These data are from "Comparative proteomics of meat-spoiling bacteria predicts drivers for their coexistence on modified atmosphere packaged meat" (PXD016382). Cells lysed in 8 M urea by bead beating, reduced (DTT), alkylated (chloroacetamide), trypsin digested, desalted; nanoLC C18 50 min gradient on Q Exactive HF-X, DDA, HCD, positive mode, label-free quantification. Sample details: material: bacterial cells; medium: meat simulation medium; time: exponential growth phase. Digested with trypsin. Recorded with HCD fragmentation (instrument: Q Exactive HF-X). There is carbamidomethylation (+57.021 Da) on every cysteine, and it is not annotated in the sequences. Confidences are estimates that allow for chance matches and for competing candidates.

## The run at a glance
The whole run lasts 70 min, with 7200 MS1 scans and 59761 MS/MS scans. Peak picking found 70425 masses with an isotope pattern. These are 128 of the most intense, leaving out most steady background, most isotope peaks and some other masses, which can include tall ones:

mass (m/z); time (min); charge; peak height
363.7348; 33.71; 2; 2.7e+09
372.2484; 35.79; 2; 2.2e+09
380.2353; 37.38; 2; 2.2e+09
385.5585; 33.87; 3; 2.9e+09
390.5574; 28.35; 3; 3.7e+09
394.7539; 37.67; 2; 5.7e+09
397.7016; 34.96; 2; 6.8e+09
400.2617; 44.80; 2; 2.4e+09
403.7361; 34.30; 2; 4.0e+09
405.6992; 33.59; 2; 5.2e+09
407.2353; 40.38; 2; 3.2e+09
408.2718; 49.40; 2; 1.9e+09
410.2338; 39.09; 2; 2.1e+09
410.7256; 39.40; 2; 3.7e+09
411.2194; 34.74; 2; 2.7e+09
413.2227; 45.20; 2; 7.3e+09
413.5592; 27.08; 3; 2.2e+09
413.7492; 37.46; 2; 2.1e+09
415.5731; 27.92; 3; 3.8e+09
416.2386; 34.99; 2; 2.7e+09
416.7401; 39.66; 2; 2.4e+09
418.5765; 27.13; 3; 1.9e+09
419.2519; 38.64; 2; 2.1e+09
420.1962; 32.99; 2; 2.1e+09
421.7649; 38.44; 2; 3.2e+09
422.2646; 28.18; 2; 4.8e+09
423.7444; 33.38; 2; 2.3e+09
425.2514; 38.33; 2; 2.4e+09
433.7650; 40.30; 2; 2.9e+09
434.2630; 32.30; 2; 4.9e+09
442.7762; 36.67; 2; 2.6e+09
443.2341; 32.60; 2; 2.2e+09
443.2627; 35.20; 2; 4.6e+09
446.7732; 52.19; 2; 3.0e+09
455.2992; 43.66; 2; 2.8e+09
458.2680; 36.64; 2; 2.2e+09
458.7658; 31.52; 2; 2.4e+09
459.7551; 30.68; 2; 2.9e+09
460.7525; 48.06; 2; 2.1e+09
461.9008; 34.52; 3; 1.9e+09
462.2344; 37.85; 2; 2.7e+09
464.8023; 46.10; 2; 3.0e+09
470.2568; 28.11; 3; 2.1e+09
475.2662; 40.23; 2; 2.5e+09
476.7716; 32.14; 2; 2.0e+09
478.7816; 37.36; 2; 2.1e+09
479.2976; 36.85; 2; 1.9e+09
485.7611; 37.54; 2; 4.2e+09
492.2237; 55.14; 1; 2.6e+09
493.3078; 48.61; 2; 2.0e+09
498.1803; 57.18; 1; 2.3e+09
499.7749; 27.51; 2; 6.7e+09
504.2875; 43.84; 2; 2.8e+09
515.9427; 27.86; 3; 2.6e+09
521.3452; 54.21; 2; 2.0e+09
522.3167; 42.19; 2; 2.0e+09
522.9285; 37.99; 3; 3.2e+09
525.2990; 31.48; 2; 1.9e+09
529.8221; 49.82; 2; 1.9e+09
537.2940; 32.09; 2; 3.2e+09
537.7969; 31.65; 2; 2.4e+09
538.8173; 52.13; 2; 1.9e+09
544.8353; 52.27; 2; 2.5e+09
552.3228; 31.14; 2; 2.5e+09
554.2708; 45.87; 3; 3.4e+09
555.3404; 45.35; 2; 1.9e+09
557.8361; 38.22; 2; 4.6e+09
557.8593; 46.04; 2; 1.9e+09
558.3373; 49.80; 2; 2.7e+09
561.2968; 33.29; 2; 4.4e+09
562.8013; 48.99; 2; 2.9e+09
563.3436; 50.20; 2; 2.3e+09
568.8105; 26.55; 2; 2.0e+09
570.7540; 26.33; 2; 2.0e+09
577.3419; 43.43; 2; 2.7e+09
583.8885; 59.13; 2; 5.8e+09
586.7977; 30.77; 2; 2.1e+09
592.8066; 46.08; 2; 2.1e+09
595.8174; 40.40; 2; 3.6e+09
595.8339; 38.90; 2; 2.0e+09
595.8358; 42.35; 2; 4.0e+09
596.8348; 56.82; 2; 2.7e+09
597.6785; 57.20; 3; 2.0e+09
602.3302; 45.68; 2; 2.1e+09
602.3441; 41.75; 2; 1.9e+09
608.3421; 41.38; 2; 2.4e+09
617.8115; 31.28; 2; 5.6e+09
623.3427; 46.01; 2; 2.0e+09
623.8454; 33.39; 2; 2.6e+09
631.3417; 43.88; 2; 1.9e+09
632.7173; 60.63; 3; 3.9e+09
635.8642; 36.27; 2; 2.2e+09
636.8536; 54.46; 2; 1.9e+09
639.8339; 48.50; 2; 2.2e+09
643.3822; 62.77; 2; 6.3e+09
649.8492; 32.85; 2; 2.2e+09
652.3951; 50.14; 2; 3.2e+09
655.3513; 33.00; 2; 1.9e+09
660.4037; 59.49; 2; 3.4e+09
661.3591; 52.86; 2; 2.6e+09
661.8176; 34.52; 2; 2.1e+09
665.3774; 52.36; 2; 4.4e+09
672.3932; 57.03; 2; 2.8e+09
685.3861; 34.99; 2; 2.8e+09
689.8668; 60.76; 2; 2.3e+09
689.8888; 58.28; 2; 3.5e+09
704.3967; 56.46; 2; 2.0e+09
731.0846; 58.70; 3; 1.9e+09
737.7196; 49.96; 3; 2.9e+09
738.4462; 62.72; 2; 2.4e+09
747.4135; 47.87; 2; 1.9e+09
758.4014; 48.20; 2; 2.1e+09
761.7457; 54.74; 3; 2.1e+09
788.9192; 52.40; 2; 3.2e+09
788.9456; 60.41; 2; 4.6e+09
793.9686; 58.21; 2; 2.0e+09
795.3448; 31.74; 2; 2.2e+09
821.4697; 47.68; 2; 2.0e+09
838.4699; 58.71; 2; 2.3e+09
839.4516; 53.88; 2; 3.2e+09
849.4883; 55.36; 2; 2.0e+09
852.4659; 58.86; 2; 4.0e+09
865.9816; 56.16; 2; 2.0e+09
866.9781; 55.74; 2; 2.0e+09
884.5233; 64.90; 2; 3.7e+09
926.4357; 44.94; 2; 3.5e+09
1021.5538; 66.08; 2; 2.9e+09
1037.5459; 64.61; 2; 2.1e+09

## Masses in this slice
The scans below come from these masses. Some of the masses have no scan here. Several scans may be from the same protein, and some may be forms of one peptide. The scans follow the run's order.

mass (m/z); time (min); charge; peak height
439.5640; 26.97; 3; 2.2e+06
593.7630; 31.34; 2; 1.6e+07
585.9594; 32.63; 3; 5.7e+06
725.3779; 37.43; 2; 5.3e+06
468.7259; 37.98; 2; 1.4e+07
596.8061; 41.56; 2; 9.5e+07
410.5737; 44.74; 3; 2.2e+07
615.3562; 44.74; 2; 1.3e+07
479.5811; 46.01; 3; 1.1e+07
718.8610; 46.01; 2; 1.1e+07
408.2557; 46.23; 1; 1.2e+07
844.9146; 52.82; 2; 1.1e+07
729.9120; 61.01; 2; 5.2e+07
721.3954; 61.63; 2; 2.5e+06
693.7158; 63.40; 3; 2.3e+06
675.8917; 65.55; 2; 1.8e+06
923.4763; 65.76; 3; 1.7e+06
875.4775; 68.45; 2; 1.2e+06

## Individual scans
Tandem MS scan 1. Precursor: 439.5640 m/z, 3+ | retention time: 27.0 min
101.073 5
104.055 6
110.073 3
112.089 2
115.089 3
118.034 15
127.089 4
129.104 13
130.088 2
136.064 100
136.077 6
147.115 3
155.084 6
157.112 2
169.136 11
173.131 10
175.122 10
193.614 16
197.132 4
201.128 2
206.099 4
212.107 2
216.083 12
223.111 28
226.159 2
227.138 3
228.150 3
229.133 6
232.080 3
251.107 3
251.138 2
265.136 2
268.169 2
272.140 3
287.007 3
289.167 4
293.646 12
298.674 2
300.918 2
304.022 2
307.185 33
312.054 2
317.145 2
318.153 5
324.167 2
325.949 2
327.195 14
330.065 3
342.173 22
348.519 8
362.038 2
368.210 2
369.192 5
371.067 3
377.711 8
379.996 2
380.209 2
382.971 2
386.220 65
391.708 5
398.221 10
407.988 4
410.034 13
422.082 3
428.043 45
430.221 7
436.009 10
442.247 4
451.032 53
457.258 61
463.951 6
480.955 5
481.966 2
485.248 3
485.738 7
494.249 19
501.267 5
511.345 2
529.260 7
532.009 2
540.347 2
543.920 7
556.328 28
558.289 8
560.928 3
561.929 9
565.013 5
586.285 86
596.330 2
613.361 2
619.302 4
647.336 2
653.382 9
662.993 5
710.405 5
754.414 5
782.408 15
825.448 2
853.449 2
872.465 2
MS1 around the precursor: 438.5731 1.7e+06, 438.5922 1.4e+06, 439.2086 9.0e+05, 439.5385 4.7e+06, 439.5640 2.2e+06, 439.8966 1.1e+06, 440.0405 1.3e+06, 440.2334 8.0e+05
Ions assigned: no ion series assigned
Candidates, best first: not identified

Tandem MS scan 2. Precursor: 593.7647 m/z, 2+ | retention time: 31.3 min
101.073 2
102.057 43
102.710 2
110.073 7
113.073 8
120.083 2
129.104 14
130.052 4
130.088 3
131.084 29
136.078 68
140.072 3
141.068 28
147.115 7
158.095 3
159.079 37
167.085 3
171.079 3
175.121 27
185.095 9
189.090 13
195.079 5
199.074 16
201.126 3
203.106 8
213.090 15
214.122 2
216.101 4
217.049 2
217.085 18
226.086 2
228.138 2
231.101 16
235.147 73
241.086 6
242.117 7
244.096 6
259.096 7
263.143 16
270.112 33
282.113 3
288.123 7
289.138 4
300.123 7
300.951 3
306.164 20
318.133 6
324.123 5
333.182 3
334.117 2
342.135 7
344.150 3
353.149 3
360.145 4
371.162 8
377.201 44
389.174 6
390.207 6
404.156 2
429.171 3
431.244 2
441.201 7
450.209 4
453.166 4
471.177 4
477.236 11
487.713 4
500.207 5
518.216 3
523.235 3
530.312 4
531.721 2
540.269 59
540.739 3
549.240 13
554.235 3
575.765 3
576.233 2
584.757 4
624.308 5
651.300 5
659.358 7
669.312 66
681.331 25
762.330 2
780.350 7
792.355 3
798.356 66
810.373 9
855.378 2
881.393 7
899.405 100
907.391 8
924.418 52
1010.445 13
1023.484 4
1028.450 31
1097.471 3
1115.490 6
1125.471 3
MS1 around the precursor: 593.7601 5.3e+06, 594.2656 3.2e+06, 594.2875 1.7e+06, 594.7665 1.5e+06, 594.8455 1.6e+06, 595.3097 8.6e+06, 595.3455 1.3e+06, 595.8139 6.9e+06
Ions assigned:
ion	m/z
y(1) +R	175.121
y(2) +M	306.164
y(3) +A	377.201
y(4) +Y	540.269
y(5) +E	669.312
y(6) +E	798.356
y(7) +T	899.405
y(7) 2+	450.209
y(8) +E	1028.450
y(9) +S	1115.490
b(2) +AS	159.079
b(3) +E	288.123
b(4) +T	389.174
b(5) +E	518.216
y(1)-NH3	158.095
y(2)-NH3	289.138
y(5)-H2O	651.300
y(6)-H2O	780.350
y(7)-H2O	881.393
y(7)-H2O 2+	441.201
y(8)-H2O	1010.445
y(9)-H2O	1097.471
y(9)-H2O 2+	549.240
b(2)-H2O	141.068
b(3)-H2O	270.112
b(4)-H2O	371.162
b(5)-H2O	500.207
a(2)	131.084
parent-H2O 2+	584.757
internal-SE-CO	189.090
internal-SE-H2O	199.074
internal-ET-CO	203.106
internal-ET-H2O	213.090
internal-SE	217.085
internal-ET	231.101
internal-EE-H2O	241.086
internal-EE	259.096
internal-SET-H2O	300.123
internal-SET	318.133
internal-ETE-H2O	342.135
internal-ETE	360.145
E immonium	102.057
Y immonium	136.078
Candidates, best first:
1. ASETEEYAMR, probability 99%
Probably co-isolated: YVNEGFSGGEK (2+, m/z 593.78): y(1) 147.115, b(2) 263.143, y(3) 333.182, y(4) 390.207, y(5) 477.236, y(6) 624.308, y(7) 681.331, y(8) 810.373, y(9) 924.418, y(10) 1023.484

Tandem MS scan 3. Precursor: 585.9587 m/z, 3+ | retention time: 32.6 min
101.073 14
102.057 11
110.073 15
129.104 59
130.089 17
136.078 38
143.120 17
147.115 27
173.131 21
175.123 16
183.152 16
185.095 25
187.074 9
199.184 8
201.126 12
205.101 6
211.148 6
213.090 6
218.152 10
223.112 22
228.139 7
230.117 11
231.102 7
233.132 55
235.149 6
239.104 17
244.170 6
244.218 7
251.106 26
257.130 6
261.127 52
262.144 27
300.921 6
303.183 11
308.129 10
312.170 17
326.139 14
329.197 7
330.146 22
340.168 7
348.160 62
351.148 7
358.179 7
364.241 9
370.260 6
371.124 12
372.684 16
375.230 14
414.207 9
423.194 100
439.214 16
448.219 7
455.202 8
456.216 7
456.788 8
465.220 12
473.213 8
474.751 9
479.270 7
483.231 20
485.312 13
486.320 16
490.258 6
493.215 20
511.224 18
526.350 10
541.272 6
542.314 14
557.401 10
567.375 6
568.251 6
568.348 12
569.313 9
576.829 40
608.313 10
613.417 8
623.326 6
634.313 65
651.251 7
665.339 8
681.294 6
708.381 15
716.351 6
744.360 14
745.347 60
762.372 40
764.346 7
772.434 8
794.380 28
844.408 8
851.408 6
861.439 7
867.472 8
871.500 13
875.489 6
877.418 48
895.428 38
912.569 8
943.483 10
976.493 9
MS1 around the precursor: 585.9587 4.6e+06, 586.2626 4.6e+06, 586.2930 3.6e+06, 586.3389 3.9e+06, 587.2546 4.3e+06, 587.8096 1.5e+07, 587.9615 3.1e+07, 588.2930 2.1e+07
Ions assigned: no ion series assigned
Candidates, best first: unknown

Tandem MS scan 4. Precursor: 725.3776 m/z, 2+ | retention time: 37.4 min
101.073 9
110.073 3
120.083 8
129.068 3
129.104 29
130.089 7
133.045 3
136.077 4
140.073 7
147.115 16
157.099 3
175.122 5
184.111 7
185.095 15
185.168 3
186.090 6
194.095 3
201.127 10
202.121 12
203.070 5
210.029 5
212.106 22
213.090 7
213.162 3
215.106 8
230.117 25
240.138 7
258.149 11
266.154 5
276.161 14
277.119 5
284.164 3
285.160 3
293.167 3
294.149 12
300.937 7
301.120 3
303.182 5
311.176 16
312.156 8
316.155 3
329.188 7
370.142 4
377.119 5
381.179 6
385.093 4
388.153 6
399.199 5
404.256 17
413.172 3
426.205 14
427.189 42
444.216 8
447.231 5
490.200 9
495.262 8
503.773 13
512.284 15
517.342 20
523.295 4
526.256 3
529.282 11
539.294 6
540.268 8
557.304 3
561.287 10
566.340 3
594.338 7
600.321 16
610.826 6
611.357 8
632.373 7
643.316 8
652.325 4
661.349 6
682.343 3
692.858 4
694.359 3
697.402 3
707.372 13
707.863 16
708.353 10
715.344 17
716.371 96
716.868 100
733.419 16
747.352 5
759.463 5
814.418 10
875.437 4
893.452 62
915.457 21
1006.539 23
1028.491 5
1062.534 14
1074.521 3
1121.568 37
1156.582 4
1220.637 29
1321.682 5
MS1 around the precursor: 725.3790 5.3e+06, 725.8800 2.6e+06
Ions assigned:
ion	m/z
y(1) +K	147.115
y(2) +E	276.161
y(3) +K	404.256
y(4) +L	517.342
y(5) +D	632.373
y(6) +T	733.419
y(7) +C	893.452
y(7) 2+	447.231
y(8) +I	1006.539
y(8) 2+	503.773
y(9) +D	1121.568
y(9) 2+	561.287
y(10) +V	1220.637
y(10) 2+	610.826
y(11) +T	1321.682
y(11) 2+	661.349
b(2) +QT	230.117
b(3) +V	329.188
b(4) +D	444.216
b(5) +I	557.304
b(11) 2+	652.325
y(1)-H2O	129.104
y(1)-NH3	130.089
y(2)-H2O	258.149
y(7)-H2O	875.437
y(8)-NH3 2+	495.262
b(2)-H2O	212.106
b(2)-NH3	213.090
b(3)-H2O	311.176
b(4)-H2O	426.205
b(4)-NH3	427.189
b(5)-H2O	539.294
b(9)-H2O	1028.491
b(10)-H2O	1156.582
b(11)-H2O 2+	643.316
a(1)	101.073
a(2)	202.121
parent-H2O 2+	716.371
parent-NH3 2+	716.868
internal-TV	201.127
internal-VD	215.106
internal-TVD	316.155
internal-CTD	377.119
internal-DICT	490.200
C(cam) immonium	133.045
Candidates, best first:
1. QTVDICTDLKEK, probability 99%
Probably co-isolated: SDGQFTVDAPEQR (2+, m/z 725.34): y(1) 175.122, b(2) 203.070, y(2) 303.182, b(4) 388.153, y(4) 529.282, y(5) 600.321, y(6) 715.344, y(7) 814.418, y(9) 1062.534

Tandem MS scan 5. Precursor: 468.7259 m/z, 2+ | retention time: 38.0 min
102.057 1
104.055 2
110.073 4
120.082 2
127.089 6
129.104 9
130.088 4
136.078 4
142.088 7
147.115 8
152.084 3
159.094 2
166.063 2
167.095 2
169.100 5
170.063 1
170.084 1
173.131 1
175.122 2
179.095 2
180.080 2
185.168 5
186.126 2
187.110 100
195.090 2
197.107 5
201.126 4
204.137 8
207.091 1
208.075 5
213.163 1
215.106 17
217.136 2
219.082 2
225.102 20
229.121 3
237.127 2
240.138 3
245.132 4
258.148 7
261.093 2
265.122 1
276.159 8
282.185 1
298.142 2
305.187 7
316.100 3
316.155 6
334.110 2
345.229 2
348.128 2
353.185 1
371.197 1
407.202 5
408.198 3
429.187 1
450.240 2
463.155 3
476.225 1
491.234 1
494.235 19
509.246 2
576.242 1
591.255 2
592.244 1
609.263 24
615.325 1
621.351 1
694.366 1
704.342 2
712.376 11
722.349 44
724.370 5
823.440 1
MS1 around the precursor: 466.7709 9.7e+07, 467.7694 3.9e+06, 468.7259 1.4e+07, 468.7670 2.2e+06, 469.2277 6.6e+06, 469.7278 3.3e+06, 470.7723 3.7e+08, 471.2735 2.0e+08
Ions assigned:
ion	m/z
y(1) +K	147.115
y(2) +E	276.159
y(3) +M	407.202
y(4) +S	494.235
y(5) +D	609.263
y(6) +I	722.349
b(2) +DV	215.106
y(1)-H2O	129.104
y(1)-NH3	130.088
y(2)-H2O	258.148
y(4)-H2O	476.225
y(5)-H2O	591.255
y(6)-H2O	704.342
a(2)	187.110
internal-VI-CO	185.168
internal-ID-CO	201.126
internal-VI	213.163
internal-SM	219.082
internal-ID	229.121
internal-ME	261.093
internal-IDS-H2O	298.142
internal-DSM-H2O	316.100
internal-IDS	316.155
internal-DSM	334.110
internal-SME	348.128
internal-DSME	463.155
E immonium	102.057
M immonium	104.055
Candidates, best first:
1. DVIDSMEK, probability 99%

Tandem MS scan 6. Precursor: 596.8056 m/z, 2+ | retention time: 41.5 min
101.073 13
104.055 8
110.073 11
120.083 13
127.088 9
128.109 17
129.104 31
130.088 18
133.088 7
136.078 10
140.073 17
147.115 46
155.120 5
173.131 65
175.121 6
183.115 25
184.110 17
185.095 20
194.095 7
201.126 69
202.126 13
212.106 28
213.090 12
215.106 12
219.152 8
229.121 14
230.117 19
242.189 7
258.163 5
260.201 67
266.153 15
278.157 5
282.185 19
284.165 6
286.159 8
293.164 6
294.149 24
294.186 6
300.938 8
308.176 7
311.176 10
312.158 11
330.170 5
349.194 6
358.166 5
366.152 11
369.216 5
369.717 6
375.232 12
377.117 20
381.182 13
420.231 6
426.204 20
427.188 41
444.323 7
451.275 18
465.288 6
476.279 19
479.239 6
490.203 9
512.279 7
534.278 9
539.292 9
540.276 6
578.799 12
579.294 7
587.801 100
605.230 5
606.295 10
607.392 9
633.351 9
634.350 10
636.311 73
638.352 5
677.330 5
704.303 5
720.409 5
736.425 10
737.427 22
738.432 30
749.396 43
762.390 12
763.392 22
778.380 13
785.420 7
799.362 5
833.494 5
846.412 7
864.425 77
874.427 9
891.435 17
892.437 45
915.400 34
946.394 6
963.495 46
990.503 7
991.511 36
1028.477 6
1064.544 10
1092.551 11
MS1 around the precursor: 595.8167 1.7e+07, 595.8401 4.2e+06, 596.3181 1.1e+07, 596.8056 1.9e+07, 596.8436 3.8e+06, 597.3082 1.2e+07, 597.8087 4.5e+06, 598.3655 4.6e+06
Compared with scan 4, the neutral mass is about 257.14 Da lighter. Recurring here: scan 4's b(2) and y(1). Moved by the same mass: scan 4's y(4) to 260.201 (y(2) here), y(5) to 375.232 (y(3) here), y(6) to 476.279 (y(4) here), y(7) to 636.311 (y(5) here), y(8) to 749.396 (y(6) here).
Ions assigned:
ion	m/z
y(1) +K	147.115
y(2) +L	260.201
y(3) +D	375.232
y(4) +T	476.279
y(5) +C	636.311
y(6) +I	749.396
y(7) +D	864.425
y(8) +V	963.495
y(9) +T	1064.544
b(2) +QT	230.117
y(1)-H2O	129.104
y(1)-NH3	130.088
y(2)-H2O	242.189
y(7)-H2O	846.412
b(2)-H2O	212.106
b(2)-NH3	213.090
b(3)-H2O	311.176
b(3)-NH3	312.158
b(4)-H2O	426.204
b(4)-NH3	427.188
b(5)-H2O	539.292
b(5)-NH3	540.276
b(8)-H2O	915.400
b(9)-H2O	1028.477
a(1)	101.073
parent-H2O 2+	587.801
internal-VD	215.106
internal-DI	229.121
internal-TDL	330.170
internal-CTD	377.117
internal-DICT	490.203
Candidates, best first:
1. QTVDICTDLK, probability 99%
Probably co-isolated: VTVEEVNAAMK (2+, m/z 595.82): b(2) 201.126, y(2) 278.157, y(3) 349.194, y(4) 420.231, y(5) 534.278, y(6) 633.351, y(7) 762.390, y(8) 891.435, y(9) 990.503

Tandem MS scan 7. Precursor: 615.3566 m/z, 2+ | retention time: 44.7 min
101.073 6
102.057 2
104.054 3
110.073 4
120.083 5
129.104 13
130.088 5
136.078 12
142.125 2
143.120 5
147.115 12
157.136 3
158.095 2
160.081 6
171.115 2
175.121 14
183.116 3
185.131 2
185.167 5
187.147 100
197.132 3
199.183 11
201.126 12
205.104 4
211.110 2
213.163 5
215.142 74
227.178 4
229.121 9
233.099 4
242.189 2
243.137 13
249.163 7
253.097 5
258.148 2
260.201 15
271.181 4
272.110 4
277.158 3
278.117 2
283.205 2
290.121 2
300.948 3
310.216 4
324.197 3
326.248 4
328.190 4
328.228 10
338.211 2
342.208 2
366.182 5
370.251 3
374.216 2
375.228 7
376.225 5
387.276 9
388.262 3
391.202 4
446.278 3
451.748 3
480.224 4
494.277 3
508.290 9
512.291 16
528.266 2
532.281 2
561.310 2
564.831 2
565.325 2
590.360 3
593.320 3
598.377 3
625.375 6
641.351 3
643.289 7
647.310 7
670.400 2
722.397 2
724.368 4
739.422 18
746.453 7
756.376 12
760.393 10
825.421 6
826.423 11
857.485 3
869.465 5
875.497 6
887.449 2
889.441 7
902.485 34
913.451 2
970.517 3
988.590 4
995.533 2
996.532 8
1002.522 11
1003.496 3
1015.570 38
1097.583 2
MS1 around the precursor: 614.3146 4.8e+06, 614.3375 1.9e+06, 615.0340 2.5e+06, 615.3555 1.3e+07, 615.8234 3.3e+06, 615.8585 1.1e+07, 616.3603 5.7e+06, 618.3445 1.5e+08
Ions assigned:
ion	m/z
y(1) +K	147.115
y(2) +L	260.201
y(3) +D	375.228
y(4) +H	512.291
y(5) +I	625.375
y(6) +N	739.422
y(7) +Y	902.485
y(7) 2+	451.748
y(8) +L	1015.570
y(8) 2+	508.290
y(9) 2+ +L	564.831
b(2) +TL	215.142
b(3) +L	328.228
b(8)	970.517
y(1)-H2O	129.104
y(1)-NH3	130.088
y(2)-H2O	242.189
y(4)-H2O	494.277
y(6)-NH3	722.397
b(2)-H2O	197.132
b(3)-H2O	310.216
a(2)	187.147
internal-LL-CO	199.183
internal-DL-CO	201.126
internal-LL	227.178
internal-DL	229.121
internal-LY-CO	249.163
internal-HD	253.097
internal-LY	277.158
internal-YN	278.117
internal-IHD	366.182
internal-LYN	391.202
internal-NIHD	480.224
internal-YNIH	528.266
H immonium	110.073
Y immonium	136.078
Candidates, best first:
1. TLLYNIHDLK, probability 99%
Probably co-isolated: ELIEGVTITQK (2+, m/z 615.86): b(2) 243.137, y(3) 376.225, y(5) 590.360, y(7) 746.453, y(8) 875.497

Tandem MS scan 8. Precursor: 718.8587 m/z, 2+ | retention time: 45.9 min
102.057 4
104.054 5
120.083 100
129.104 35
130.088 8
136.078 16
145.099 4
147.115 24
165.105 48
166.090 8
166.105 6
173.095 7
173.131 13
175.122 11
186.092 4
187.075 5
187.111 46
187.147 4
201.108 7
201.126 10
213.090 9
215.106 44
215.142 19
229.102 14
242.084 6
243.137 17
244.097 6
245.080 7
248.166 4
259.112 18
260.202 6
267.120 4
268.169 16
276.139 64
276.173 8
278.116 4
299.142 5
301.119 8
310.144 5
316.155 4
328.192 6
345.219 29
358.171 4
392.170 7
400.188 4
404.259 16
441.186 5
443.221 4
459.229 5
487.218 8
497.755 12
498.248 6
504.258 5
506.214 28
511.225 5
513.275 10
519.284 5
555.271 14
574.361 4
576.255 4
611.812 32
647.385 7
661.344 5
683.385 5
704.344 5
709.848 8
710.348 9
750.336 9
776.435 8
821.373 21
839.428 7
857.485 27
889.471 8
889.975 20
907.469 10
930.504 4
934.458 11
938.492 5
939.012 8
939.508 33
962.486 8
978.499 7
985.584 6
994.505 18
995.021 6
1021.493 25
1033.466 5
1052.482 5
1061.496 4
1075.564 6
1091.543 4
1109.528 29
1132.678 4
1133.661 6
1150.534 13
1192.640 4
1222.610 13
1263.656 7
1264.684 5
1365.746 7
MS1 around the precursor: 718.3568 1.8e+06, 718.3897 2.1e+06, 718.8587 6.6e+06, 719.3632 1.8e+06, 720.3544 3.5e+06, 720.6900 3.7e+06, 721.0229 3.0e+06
Compared with scan 5, this peptide measures about 500.27 Da heavier. Recurring here: scan 5's b(2) and y(1). Moved by the same mass: that scan's y(2) to 776.435 (y(7) here), y(3) to 907.469 (y(8) here), y(4) to 994.505 (y(9) here), y(5) to 1109.528 (y(10) here), y(6) to 1222.610 (y(11) here).
Ions assigned:
ion	m/z
y(1) +K	147.115
y(2) +I	260.202
y(4) +SG	404.259
y(5) +D	519.284
y(6) +K	647.385
y(7) +E	776.435
y(8) +M	907.469
y(9) +S	994.505
y(9) 2+	497.755
y(10) +D	1109.528
y(10) 2+	555.271
y(11) +I	1222.610
y(11) 2+	611.812
y(12) 2+ +V	661.344
b(2) +DV	215.106
b(3) +I	328.192
b(4) +D	443.221
b(9)	1033.466
y(1)-H2O	129.104
y(1)-NH3	130.088
a(2)	187.111
parent-H2O 2+	709.848
parent-NH3 2+	710.348
internal-IDS	316.155
E immonium	102.057
M immonium	104.054
Candidates, best first:
1. DVIDSMEKDSGIK, probability 99%

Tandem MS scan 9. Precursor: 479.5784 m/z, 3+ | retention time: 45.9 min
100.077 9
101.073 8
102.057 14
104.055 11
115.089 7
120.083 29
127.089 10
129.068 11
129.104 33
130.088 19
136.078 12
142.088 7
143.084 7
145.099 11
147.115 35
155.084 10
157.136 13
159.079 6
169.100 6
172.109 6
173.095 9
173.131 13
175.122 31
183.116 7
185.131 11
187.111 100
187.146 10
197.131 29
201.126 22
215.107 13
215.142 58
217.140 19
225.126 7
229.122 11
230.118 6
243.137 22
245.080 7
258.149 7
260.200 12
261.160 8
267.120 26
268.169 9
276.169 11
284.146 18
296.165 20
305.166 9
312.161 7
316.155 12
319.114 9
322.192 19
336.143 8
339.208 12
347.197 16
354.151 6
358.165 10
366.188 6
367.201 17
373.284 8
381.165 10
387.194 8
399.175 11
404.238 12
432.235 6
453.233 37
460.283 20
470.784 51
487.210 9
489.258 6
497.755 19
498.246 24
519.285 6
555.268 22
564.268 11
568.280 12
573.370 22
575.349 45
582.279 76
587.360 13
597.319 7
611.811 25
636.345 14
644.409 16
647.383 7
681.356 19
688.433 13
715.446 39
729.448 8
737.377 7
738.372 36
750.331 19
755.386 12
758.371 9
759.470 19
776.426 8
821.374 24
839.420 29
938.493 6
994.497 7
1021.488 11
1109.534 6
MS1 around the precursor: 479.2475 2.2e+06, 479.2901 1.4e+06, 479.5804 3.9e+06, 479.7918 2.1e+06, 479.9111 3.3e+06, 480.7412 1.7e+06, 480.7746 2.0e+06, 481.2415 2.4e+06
The same neutral mass as scan 8, at another charge and at about the same time. The peaks in common include scan 8's y(5), y(6), y(7), y(9), y(9) 2+, y(10), y(10) 2+ and y(11) 2+.
Ions assigned:
ion	m/z
y(1) +K	147.115
y(2) +I	260.200
y(5) +DSG	519.285
y(6) +K	647.383
y(7) +E	776.426
y(9) +SM	994.497
y(9) 2+	497.755
y(10) +D	1109.534
y(10) 2+	555.268
y(11) 2+ +I	611.811
b(2) +DV	215.107
y(1)-H2O	129.104
y(1)-NH3	130.088
a(2)	187.111
E immonium	102.057
M immonium	104.055
Candidates, best first:
1. DVIDSMEKDSGIK, probability 99%
Probably co-isolated: QAAISDILK (2+, m/z 479.79): y(3) 373.284, y(5) 575.349, y(6) 688.433, y(7) 759.470

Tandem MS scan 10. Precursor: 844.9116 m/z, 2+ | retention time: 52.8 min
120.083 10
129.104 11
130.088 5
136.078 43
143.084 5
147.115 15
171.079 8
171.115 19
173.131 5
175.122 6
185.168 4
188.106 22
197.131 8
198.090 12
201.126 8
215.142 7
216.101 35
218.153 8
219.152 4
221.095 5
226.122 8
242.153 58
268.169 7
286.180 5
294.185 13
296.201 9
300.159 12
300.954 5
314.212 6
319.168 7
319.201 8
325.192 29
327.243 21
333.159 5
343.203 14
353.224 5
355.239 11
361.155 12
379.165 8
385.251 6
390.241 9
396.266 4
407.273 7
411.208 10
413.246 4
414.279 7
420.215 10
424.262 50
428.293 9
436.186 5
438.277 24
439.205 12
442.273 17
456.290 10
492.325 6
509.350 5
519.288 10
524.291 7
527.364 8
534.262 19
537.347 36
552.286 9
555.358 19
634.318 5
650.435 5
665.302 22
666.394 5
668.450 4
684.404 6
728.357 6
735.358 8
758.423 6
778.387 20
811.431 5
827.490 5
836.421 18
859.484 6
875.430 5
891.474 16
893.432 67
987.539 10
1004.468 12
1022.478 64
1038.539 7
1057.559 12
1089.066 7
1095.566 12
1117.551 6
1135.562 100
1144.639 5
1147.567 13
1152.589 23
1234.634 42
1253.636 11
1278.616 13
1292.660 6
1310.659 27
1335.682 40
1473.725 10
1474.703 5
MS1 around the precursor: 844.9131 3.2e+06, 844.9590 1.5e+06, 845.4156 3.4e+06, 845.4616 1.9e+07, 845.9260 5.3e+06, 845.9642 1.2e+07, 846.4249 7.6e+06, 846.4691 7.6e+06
Ions assigned:
ion	m/z
y(1) +K	147.115
y(3) +GD	319.168
y(4) +T	420.215
y(5) +N	534.262
y(6) +M	665.302
y(7) +L	778.387
y(8) +L	891.474
y(9) +F	1038.539
y(10) +G	1095.566
y(11) +G	1152.589
y(12) +T	1253.636
y(13) +G	1310.659
y(14) +Y	1473.725
b(2) +NT	216.101
b(3) +Y	379.165
b(4) +G	436.186
y(1)-H2O	129.104
y(1)-NH3	130.088
y(11)-NH3	1135.562
y(13)-H2O	1292.660
y(14)-H2O 2+	728.357
b(2)-H2O	198.090
b(3)-H2O	361.155
b(9)-H2O	893.432
a(2)	188.106
F immonium	120.083
Y immonium	136.078
Candidates, best first:
1. NTYGTGGFLLMNTGDK, probability 99%

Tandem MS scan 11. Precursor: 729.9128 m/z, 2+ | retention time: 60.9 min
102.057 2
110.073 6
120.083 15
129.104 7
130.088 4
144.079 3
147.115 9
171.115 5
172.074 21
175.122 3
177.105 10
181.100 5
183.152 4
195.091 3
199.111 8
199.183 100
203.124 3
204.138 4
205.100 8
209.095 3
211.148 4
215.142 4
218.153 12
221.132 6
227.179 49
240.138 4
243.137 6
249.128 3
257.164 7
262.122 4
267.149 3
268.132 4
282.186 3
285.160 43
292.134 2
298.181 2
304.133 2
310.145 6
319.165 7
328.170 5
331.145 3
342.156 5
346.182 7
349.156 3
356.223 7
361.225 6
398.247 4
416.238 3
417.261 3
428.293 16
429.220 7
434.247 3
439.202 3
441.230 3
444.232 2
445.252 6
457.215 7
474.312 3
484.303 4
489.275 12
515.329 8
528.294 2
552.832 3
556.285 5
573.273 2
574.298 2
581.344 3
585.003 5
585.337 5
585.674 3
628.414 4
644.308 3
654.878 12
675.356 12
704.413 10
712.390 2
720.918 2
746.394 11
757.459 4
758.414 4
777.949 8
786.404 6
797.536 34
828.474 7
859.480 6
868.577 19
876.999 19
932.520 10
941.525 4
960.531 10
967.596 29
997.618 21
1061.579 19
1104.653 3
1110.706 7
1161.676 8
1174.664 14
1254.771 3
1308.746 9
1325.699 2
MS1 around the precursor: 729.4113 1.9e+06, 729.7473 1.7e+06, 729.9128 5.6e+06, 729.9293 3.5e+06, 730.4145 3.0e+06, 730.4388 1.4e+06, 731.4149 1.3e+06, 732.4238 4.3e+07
Ions assigned:
ion	m/z
y(1) +K	147.115
y(2) +G	204.138
y(3) +D	319.165
y(5) +GI	489.275
y(6) +W	675.356
y(7) +A	746.394
y(8) +L	859.480
y(9) +T	960.531
y(10) +T	1061.579
y(11) +L	1174.664
b(2) +NG	172.074
b(3) +L	285.160
b(4) +L	398.247
y(1)-H2O	129.104
y(1)-NH3	130.088
b(3)-H2O	267.149
b(3)-NH3	268.132
a(2)	144.079
a(3)	257.164
Candidates, best first:
1. NGLLTTLAWGIDGK, probability 99%
Probably co-isolated: GFGSLEAPLLISVR (2+, m/z 729.93): y(1) 175.122, b(2) 205.100, b(3) 262.122, b(4) 349.156, y(3) 361.225, y(4) 474.312, y(7) 797.536, y(8) 868.577, y(9) 997.618, y(10) 1110.706

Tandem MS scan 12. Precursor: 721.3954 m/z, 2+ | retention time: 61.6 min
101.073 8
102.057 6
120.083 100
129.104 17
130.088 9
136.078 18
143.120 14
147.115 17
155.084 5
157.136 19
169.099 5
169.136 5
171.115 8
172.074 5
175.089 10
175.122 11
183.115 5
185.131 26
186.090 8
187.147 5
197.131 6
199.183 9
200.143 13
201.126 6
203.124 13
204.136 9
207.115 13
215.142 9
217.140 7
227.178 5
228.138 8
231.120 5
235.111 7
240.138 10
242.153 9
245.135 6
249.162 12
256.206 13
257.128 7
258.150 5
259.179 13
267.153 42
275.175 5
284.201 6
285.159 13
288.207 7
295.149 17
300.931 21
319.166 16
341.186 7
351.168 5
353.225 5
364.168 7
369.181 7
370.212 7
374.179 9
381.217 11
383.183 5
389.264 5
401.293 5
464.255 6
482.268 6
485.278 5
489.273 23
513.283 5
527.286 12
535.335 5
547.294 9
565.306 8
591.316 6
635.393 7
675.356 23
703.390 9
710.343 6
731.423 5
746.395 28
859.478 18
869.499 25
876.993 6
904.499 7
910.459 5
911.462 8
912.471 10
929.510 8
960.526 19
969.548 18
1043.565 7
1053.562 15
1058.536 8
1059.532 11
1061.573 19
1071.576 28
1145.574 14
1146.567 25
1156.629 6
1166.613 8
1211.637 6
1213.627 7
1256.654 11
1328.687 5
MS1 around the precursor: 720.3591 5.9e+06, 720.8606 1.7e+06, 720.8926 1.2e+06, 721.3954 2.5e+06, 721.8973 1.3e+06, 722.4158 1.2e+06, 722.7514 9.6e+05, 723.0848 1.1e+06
Ions assigned: no ion series assigned
Candidates, best first: no reliable match

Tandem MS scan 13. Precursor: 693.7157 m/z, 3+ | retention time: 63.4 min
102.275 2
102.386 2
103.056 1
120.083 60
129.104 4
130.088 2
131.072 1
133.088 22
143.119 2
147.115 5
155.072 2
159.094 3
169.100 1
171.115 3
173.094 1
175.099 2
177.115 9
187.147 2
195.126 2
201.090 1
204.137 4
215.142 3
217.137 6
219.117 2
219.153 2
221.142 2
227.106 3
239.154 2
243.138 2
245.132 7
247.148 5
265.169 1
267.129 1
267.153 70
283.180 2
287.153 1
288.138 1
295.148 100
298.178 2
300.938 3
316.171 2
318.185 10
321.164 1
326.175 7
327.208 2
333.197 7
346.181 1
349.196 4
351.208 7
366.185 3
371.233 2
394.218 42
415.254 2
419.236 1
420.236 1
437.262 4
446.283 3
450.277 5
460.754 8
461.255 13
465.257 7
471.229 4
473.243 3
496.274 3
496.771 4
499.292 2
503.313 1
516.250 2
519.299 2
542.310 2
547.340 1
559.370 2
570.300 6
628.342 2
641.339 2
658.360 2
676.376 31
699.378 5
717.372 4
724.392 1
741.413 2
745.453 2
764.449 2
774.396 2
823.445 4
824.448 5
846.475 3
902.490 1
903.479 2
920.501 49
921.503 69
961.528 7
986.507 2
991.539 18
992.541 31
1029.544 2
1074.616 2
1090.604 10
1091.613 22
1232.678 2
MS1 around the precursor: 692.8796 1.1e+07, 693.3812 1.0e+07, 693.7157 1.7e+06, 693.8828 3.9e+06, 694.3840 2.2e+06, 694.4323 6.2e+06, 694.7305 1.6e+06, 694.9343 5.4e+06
Ions assigned:
ion	m/z
y(1) +K	147.115
y(2) +W	333.197
y(3) +I	446.283
y(4) +L	559.370
y(5) +W	745.453
y(7) +DT	961.528
y(8) +I	1074.616
y(10) +GT	1232.678
b(2) +AE	201.090
b(6)	628.342
b(7) +A	699.378
b(9) +FG	903.479
y(1)-H2O	129.104
y(1)-NH3	130.088
y(2)-NH3	316.171
b(10)-H2O	986.507
a(2)	173.094
F immonium	120.083
W immonium	159.094
Candidates, best first:
1. AEKGELAFGTIDTWLIWK isolated at M+1, probability 90%

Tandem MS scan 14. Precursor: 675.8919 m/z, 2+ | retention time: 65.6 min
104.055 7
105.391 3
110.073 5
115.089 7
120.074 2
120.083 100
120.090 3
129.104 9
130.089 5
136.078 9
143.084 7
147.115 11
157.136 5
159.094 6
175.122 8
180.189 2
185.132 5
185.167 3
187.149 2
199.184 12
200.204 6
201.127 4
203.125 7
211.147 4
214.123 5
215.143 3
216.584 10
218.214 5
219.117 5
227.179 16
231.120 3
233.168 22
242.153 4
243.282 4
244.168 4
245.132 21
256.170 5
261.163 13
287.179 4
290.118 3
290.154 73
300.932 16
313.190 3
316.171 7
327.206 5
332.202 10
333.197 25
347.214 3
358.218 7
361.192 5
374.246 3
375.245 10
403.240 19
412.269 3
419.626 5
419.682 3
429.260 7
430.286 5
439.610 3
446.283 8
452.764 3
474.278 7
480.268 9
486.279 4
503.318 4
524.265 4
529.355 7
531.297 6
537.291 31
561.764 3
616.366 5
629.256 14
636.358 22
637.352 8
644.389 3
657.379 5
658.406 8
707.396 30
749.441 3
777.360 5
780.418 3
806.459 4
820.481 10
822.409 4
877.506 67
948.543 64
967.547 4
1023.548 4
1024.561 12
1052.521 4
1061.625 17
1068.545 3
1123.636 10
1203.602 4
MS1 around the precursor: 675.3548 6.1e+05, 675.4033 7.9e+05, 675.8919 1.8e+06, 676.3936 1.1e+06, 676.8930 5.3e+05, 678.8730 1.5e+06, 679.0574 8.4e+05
Ions assigned:
ion	m/z
y(1) +K	147.115
y(2) +W	333.197
y(3) +F	480.268
y(4) +G	537.291
y(5) +V	636.358
y(6) +A	707.396
y(7) +L	820.481
y(8) +G	877.506
y(9) +A	948.543
y(10) +L	1061.625
b(2) +AA	143.084
b(3) +F	290.154
b(4) +L	403.240
b(5) +A	474.278
b(6) +G	531.297
b(7) +L	644.389
y(1)-H2O	129.104
y(1)-NH3	130.089
y(2)-NH3	316.171
a(2)	115.089
a(4)	375.245
a(5)	446.283
internal-LA-CO	157.136
internal-LA	185.132
internal-AF	219.117
internal-FL-CO	233.168
internal-LAG	242.153
internal-FL	261.163
internal-AGLA	313.190
internal-AFL	332.202
F immonium	120.083
W immonium	159.094
Candidates, best first:
1. AAFLAGLAVGFWK, probability 99%

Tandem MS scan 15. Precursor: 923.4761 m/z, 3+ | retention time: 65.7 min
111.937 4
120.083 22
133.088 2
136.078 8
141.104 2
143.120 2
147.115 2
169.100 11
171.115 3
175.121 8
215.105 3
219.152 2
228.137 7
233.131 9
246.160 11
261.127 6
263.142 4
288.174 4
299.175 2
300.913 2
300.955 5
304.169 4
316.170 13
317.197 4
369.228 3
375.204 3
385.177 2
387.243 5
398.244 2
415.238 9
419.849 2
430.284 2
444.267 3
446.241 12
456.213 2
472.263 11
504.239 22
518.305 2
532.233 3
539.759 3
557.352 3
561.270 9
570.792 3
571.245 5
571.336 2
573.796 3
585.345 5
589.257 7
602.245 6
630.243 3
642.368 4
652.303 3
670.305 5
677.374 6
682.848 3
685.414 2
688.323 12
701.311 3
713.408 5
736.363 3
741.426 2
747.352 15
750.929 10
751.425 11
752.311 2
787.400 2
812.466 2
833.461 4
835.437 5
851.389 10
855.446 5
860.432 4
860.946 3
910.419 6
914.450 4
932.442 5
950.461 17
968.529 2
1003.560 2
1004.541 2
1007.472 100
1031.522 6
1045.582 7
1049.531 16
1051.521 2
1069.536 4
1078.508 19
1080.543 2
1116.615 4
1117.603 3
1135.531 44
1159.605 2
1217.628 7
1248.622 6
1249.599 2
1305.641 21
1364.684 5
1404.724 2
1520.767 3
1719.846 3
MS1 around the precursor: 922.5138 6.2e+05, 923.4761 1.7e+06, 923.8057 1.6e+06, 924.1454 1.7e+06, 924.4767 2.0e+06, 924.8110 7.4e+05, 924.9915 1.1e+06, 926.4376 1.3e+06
Ions assigned:
ion	m/z
y(1) +R	175.121
y(2) +A	246.160
y(3) +E	375.204
y(4) +A	446.241
y(5) +D	561.270
y(6) +W	747.352
y(7) +Y	910.419
y(8) +P	1007.472
y(8) 2+	504.239
y(9) +A	1078.508
y(9) 2+	539.759
y(10) +G	1135.531
y(11) +L	1248.622
y(12) +G	1305.641
y(16) 2+	860.432
b(2) +VD	215.105
b(5) +STE	532.233
b(6) +G	589.257
b(7) +V	688.323
b(8) +Y	851.389
b(9) +V	950.461
b(10) +V	1049.531
b(12) +PA	1217.628
b(13) +F	1364.684
b(4)-H2O	385.177
b(6)-H2O	571.245
b(9)-H2O	932.442
b(10)-H2O	1031.522
internal-PA-CO	141.104
internal-GL-CO	143.120
internal-PA	169.100
internal-GL	171.115
internal-GLG	228.137
internal-PY-CO	233.131
internal-PY	261.127
internal-VY	263.142
internal-GLGA	299.175
internal-FVG	304.169
internal-PAF	316.170
internal-VPAF	415.238
internal-PAFVG	472.263
internal-PAFVGL	585.345
F immonium	120.083
Y immonium	136.078
Candidates, best first:
1. VDSTEGVYVVPAFVGLGAPYWDAEAR, probability 90%

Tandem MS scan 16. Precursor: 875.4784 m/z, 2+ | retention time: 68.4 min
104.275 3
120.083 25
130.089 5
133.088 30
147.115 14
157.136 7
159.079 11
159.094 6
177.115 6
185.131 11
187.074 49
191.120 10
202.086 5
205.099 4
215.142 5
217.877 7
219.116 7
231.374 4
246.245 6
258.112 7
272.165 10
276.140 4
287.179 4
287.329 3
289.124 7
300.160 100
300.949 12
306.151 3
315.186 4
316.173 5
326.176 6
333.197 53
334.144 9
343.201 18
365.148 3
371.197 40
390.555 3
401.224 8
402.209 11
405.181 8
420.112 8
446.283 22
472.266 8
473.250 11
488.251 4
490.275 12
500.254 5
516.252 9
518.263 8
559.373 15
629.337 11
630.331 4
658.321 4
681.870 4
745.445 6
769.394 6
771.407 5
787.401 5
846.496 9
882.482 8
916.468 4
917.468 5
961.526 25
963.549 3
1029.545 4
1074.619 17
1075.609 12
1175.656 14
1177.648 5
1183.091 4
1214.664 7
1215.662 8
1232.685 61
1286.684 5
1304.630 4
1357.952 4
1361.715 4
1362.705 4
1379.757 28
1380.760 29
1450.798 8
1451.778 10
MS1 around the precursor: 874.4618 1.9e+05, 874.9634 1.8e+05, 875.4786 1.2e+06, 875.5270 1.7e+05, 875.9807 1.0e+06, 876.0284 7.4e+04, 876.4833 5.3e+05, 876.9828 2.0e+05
Ions assigned:
ion	m/z
y(1) +K	147.115
y(2) +W	333.197
y(3) +I	446.283
y(4) +L	559.373
y(5) +W	745.445
y(6) +T	846.496
y(7) +D	961.526
y(8) +I	1074.619
y(9) +T	1175.656
y(10) +G	1232.685
y(11) +F	1379.757
y(12) +A	1450.798
b(2) +GE	187.074
b(3) +L	300.160
b(4) +A	371.197
b(5) +F	518.263
y(1)-NH3	130.089
y(2)-H2O	315.186
y(2)-NH3	316.173
y(7)-H2O 2+	472.266
y(10)-H2O	1214.664
y(10)-NH3	1215.662
y(11)-NH3 2+	681.870
b(5)-H2O	500.254
b(7)-H2O	658.321
b(8)-H2O	771.407
a(2)	159.079
a(3)	272.165
a(4)	343.201
a(5)	490.275
internal-LA-CO	157.136
internal-LA	185.131
internal-AF-CO	191.120
internal-FG	205.099
internal-TI	215.142
internal-AF	219.116
internal-AFG	276.140
internal-FGT	306.151
internal-TWL	401.224
internal-IDTW	516.252
F immonium	120.083
W immonium	159.094
y(11) isotope	1380.760
Candidates, best first:
1. GELAFGTIDTWLIWK, probability 99%

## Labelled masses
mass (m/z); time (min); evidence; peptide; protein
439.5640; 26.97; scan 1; unknown; -
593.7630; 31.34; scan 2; ASETEEYAMR; glpK
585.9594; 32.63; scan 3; unknown; -
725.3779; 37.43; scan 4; QTVDICTDLKEK; glpK
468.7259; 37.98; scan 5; DVIDSMEK; glpK
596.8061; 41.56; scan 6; QTVDICTDLK; glpK
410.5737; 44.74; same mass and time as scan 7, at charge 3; TLLYNIHDLK; glpK
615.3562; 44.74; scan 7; TLLYNIHDLK; glpK
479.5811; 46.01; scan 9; DVIDSMEKDSGIK; glpK
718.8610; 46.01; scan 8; DVIDSMEKDSGIK; glpK
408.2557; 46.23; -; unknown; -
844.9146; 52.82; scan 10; NTYGTGGFLLMNTGDK; glpK
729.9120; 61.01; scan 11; NGLLTTLAWGIDGK; glpK (or a close relative)
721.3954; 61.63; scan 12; unknown; -
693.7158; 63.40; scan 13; AEKGELAFGTIDTWLIWK isolated at M+1; glpK
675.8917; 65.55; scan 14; AAFLAGLAVGFWK; glpK
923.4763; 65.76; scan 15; VDSTEGVYVVPAFVGLGAPYWDAEAR; glpK (or a close relative)
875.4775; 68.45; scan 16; GELAFGTIDTWLIWK; glpK

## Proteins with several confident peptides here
- Scans 2, 4, 5, 6, 7, 8, 9, 10, 11, 13, 14, 15 and 16: 12 peptides of Glycerol kinase (glpK, A0A1D2L4W1). These scans cover residues 107-118, 155-172, 189-198, 263-278, 284-297, 326-361, 390-402 and 443-455 of its 497 residues. 2 of the peptides could also come from a close relative.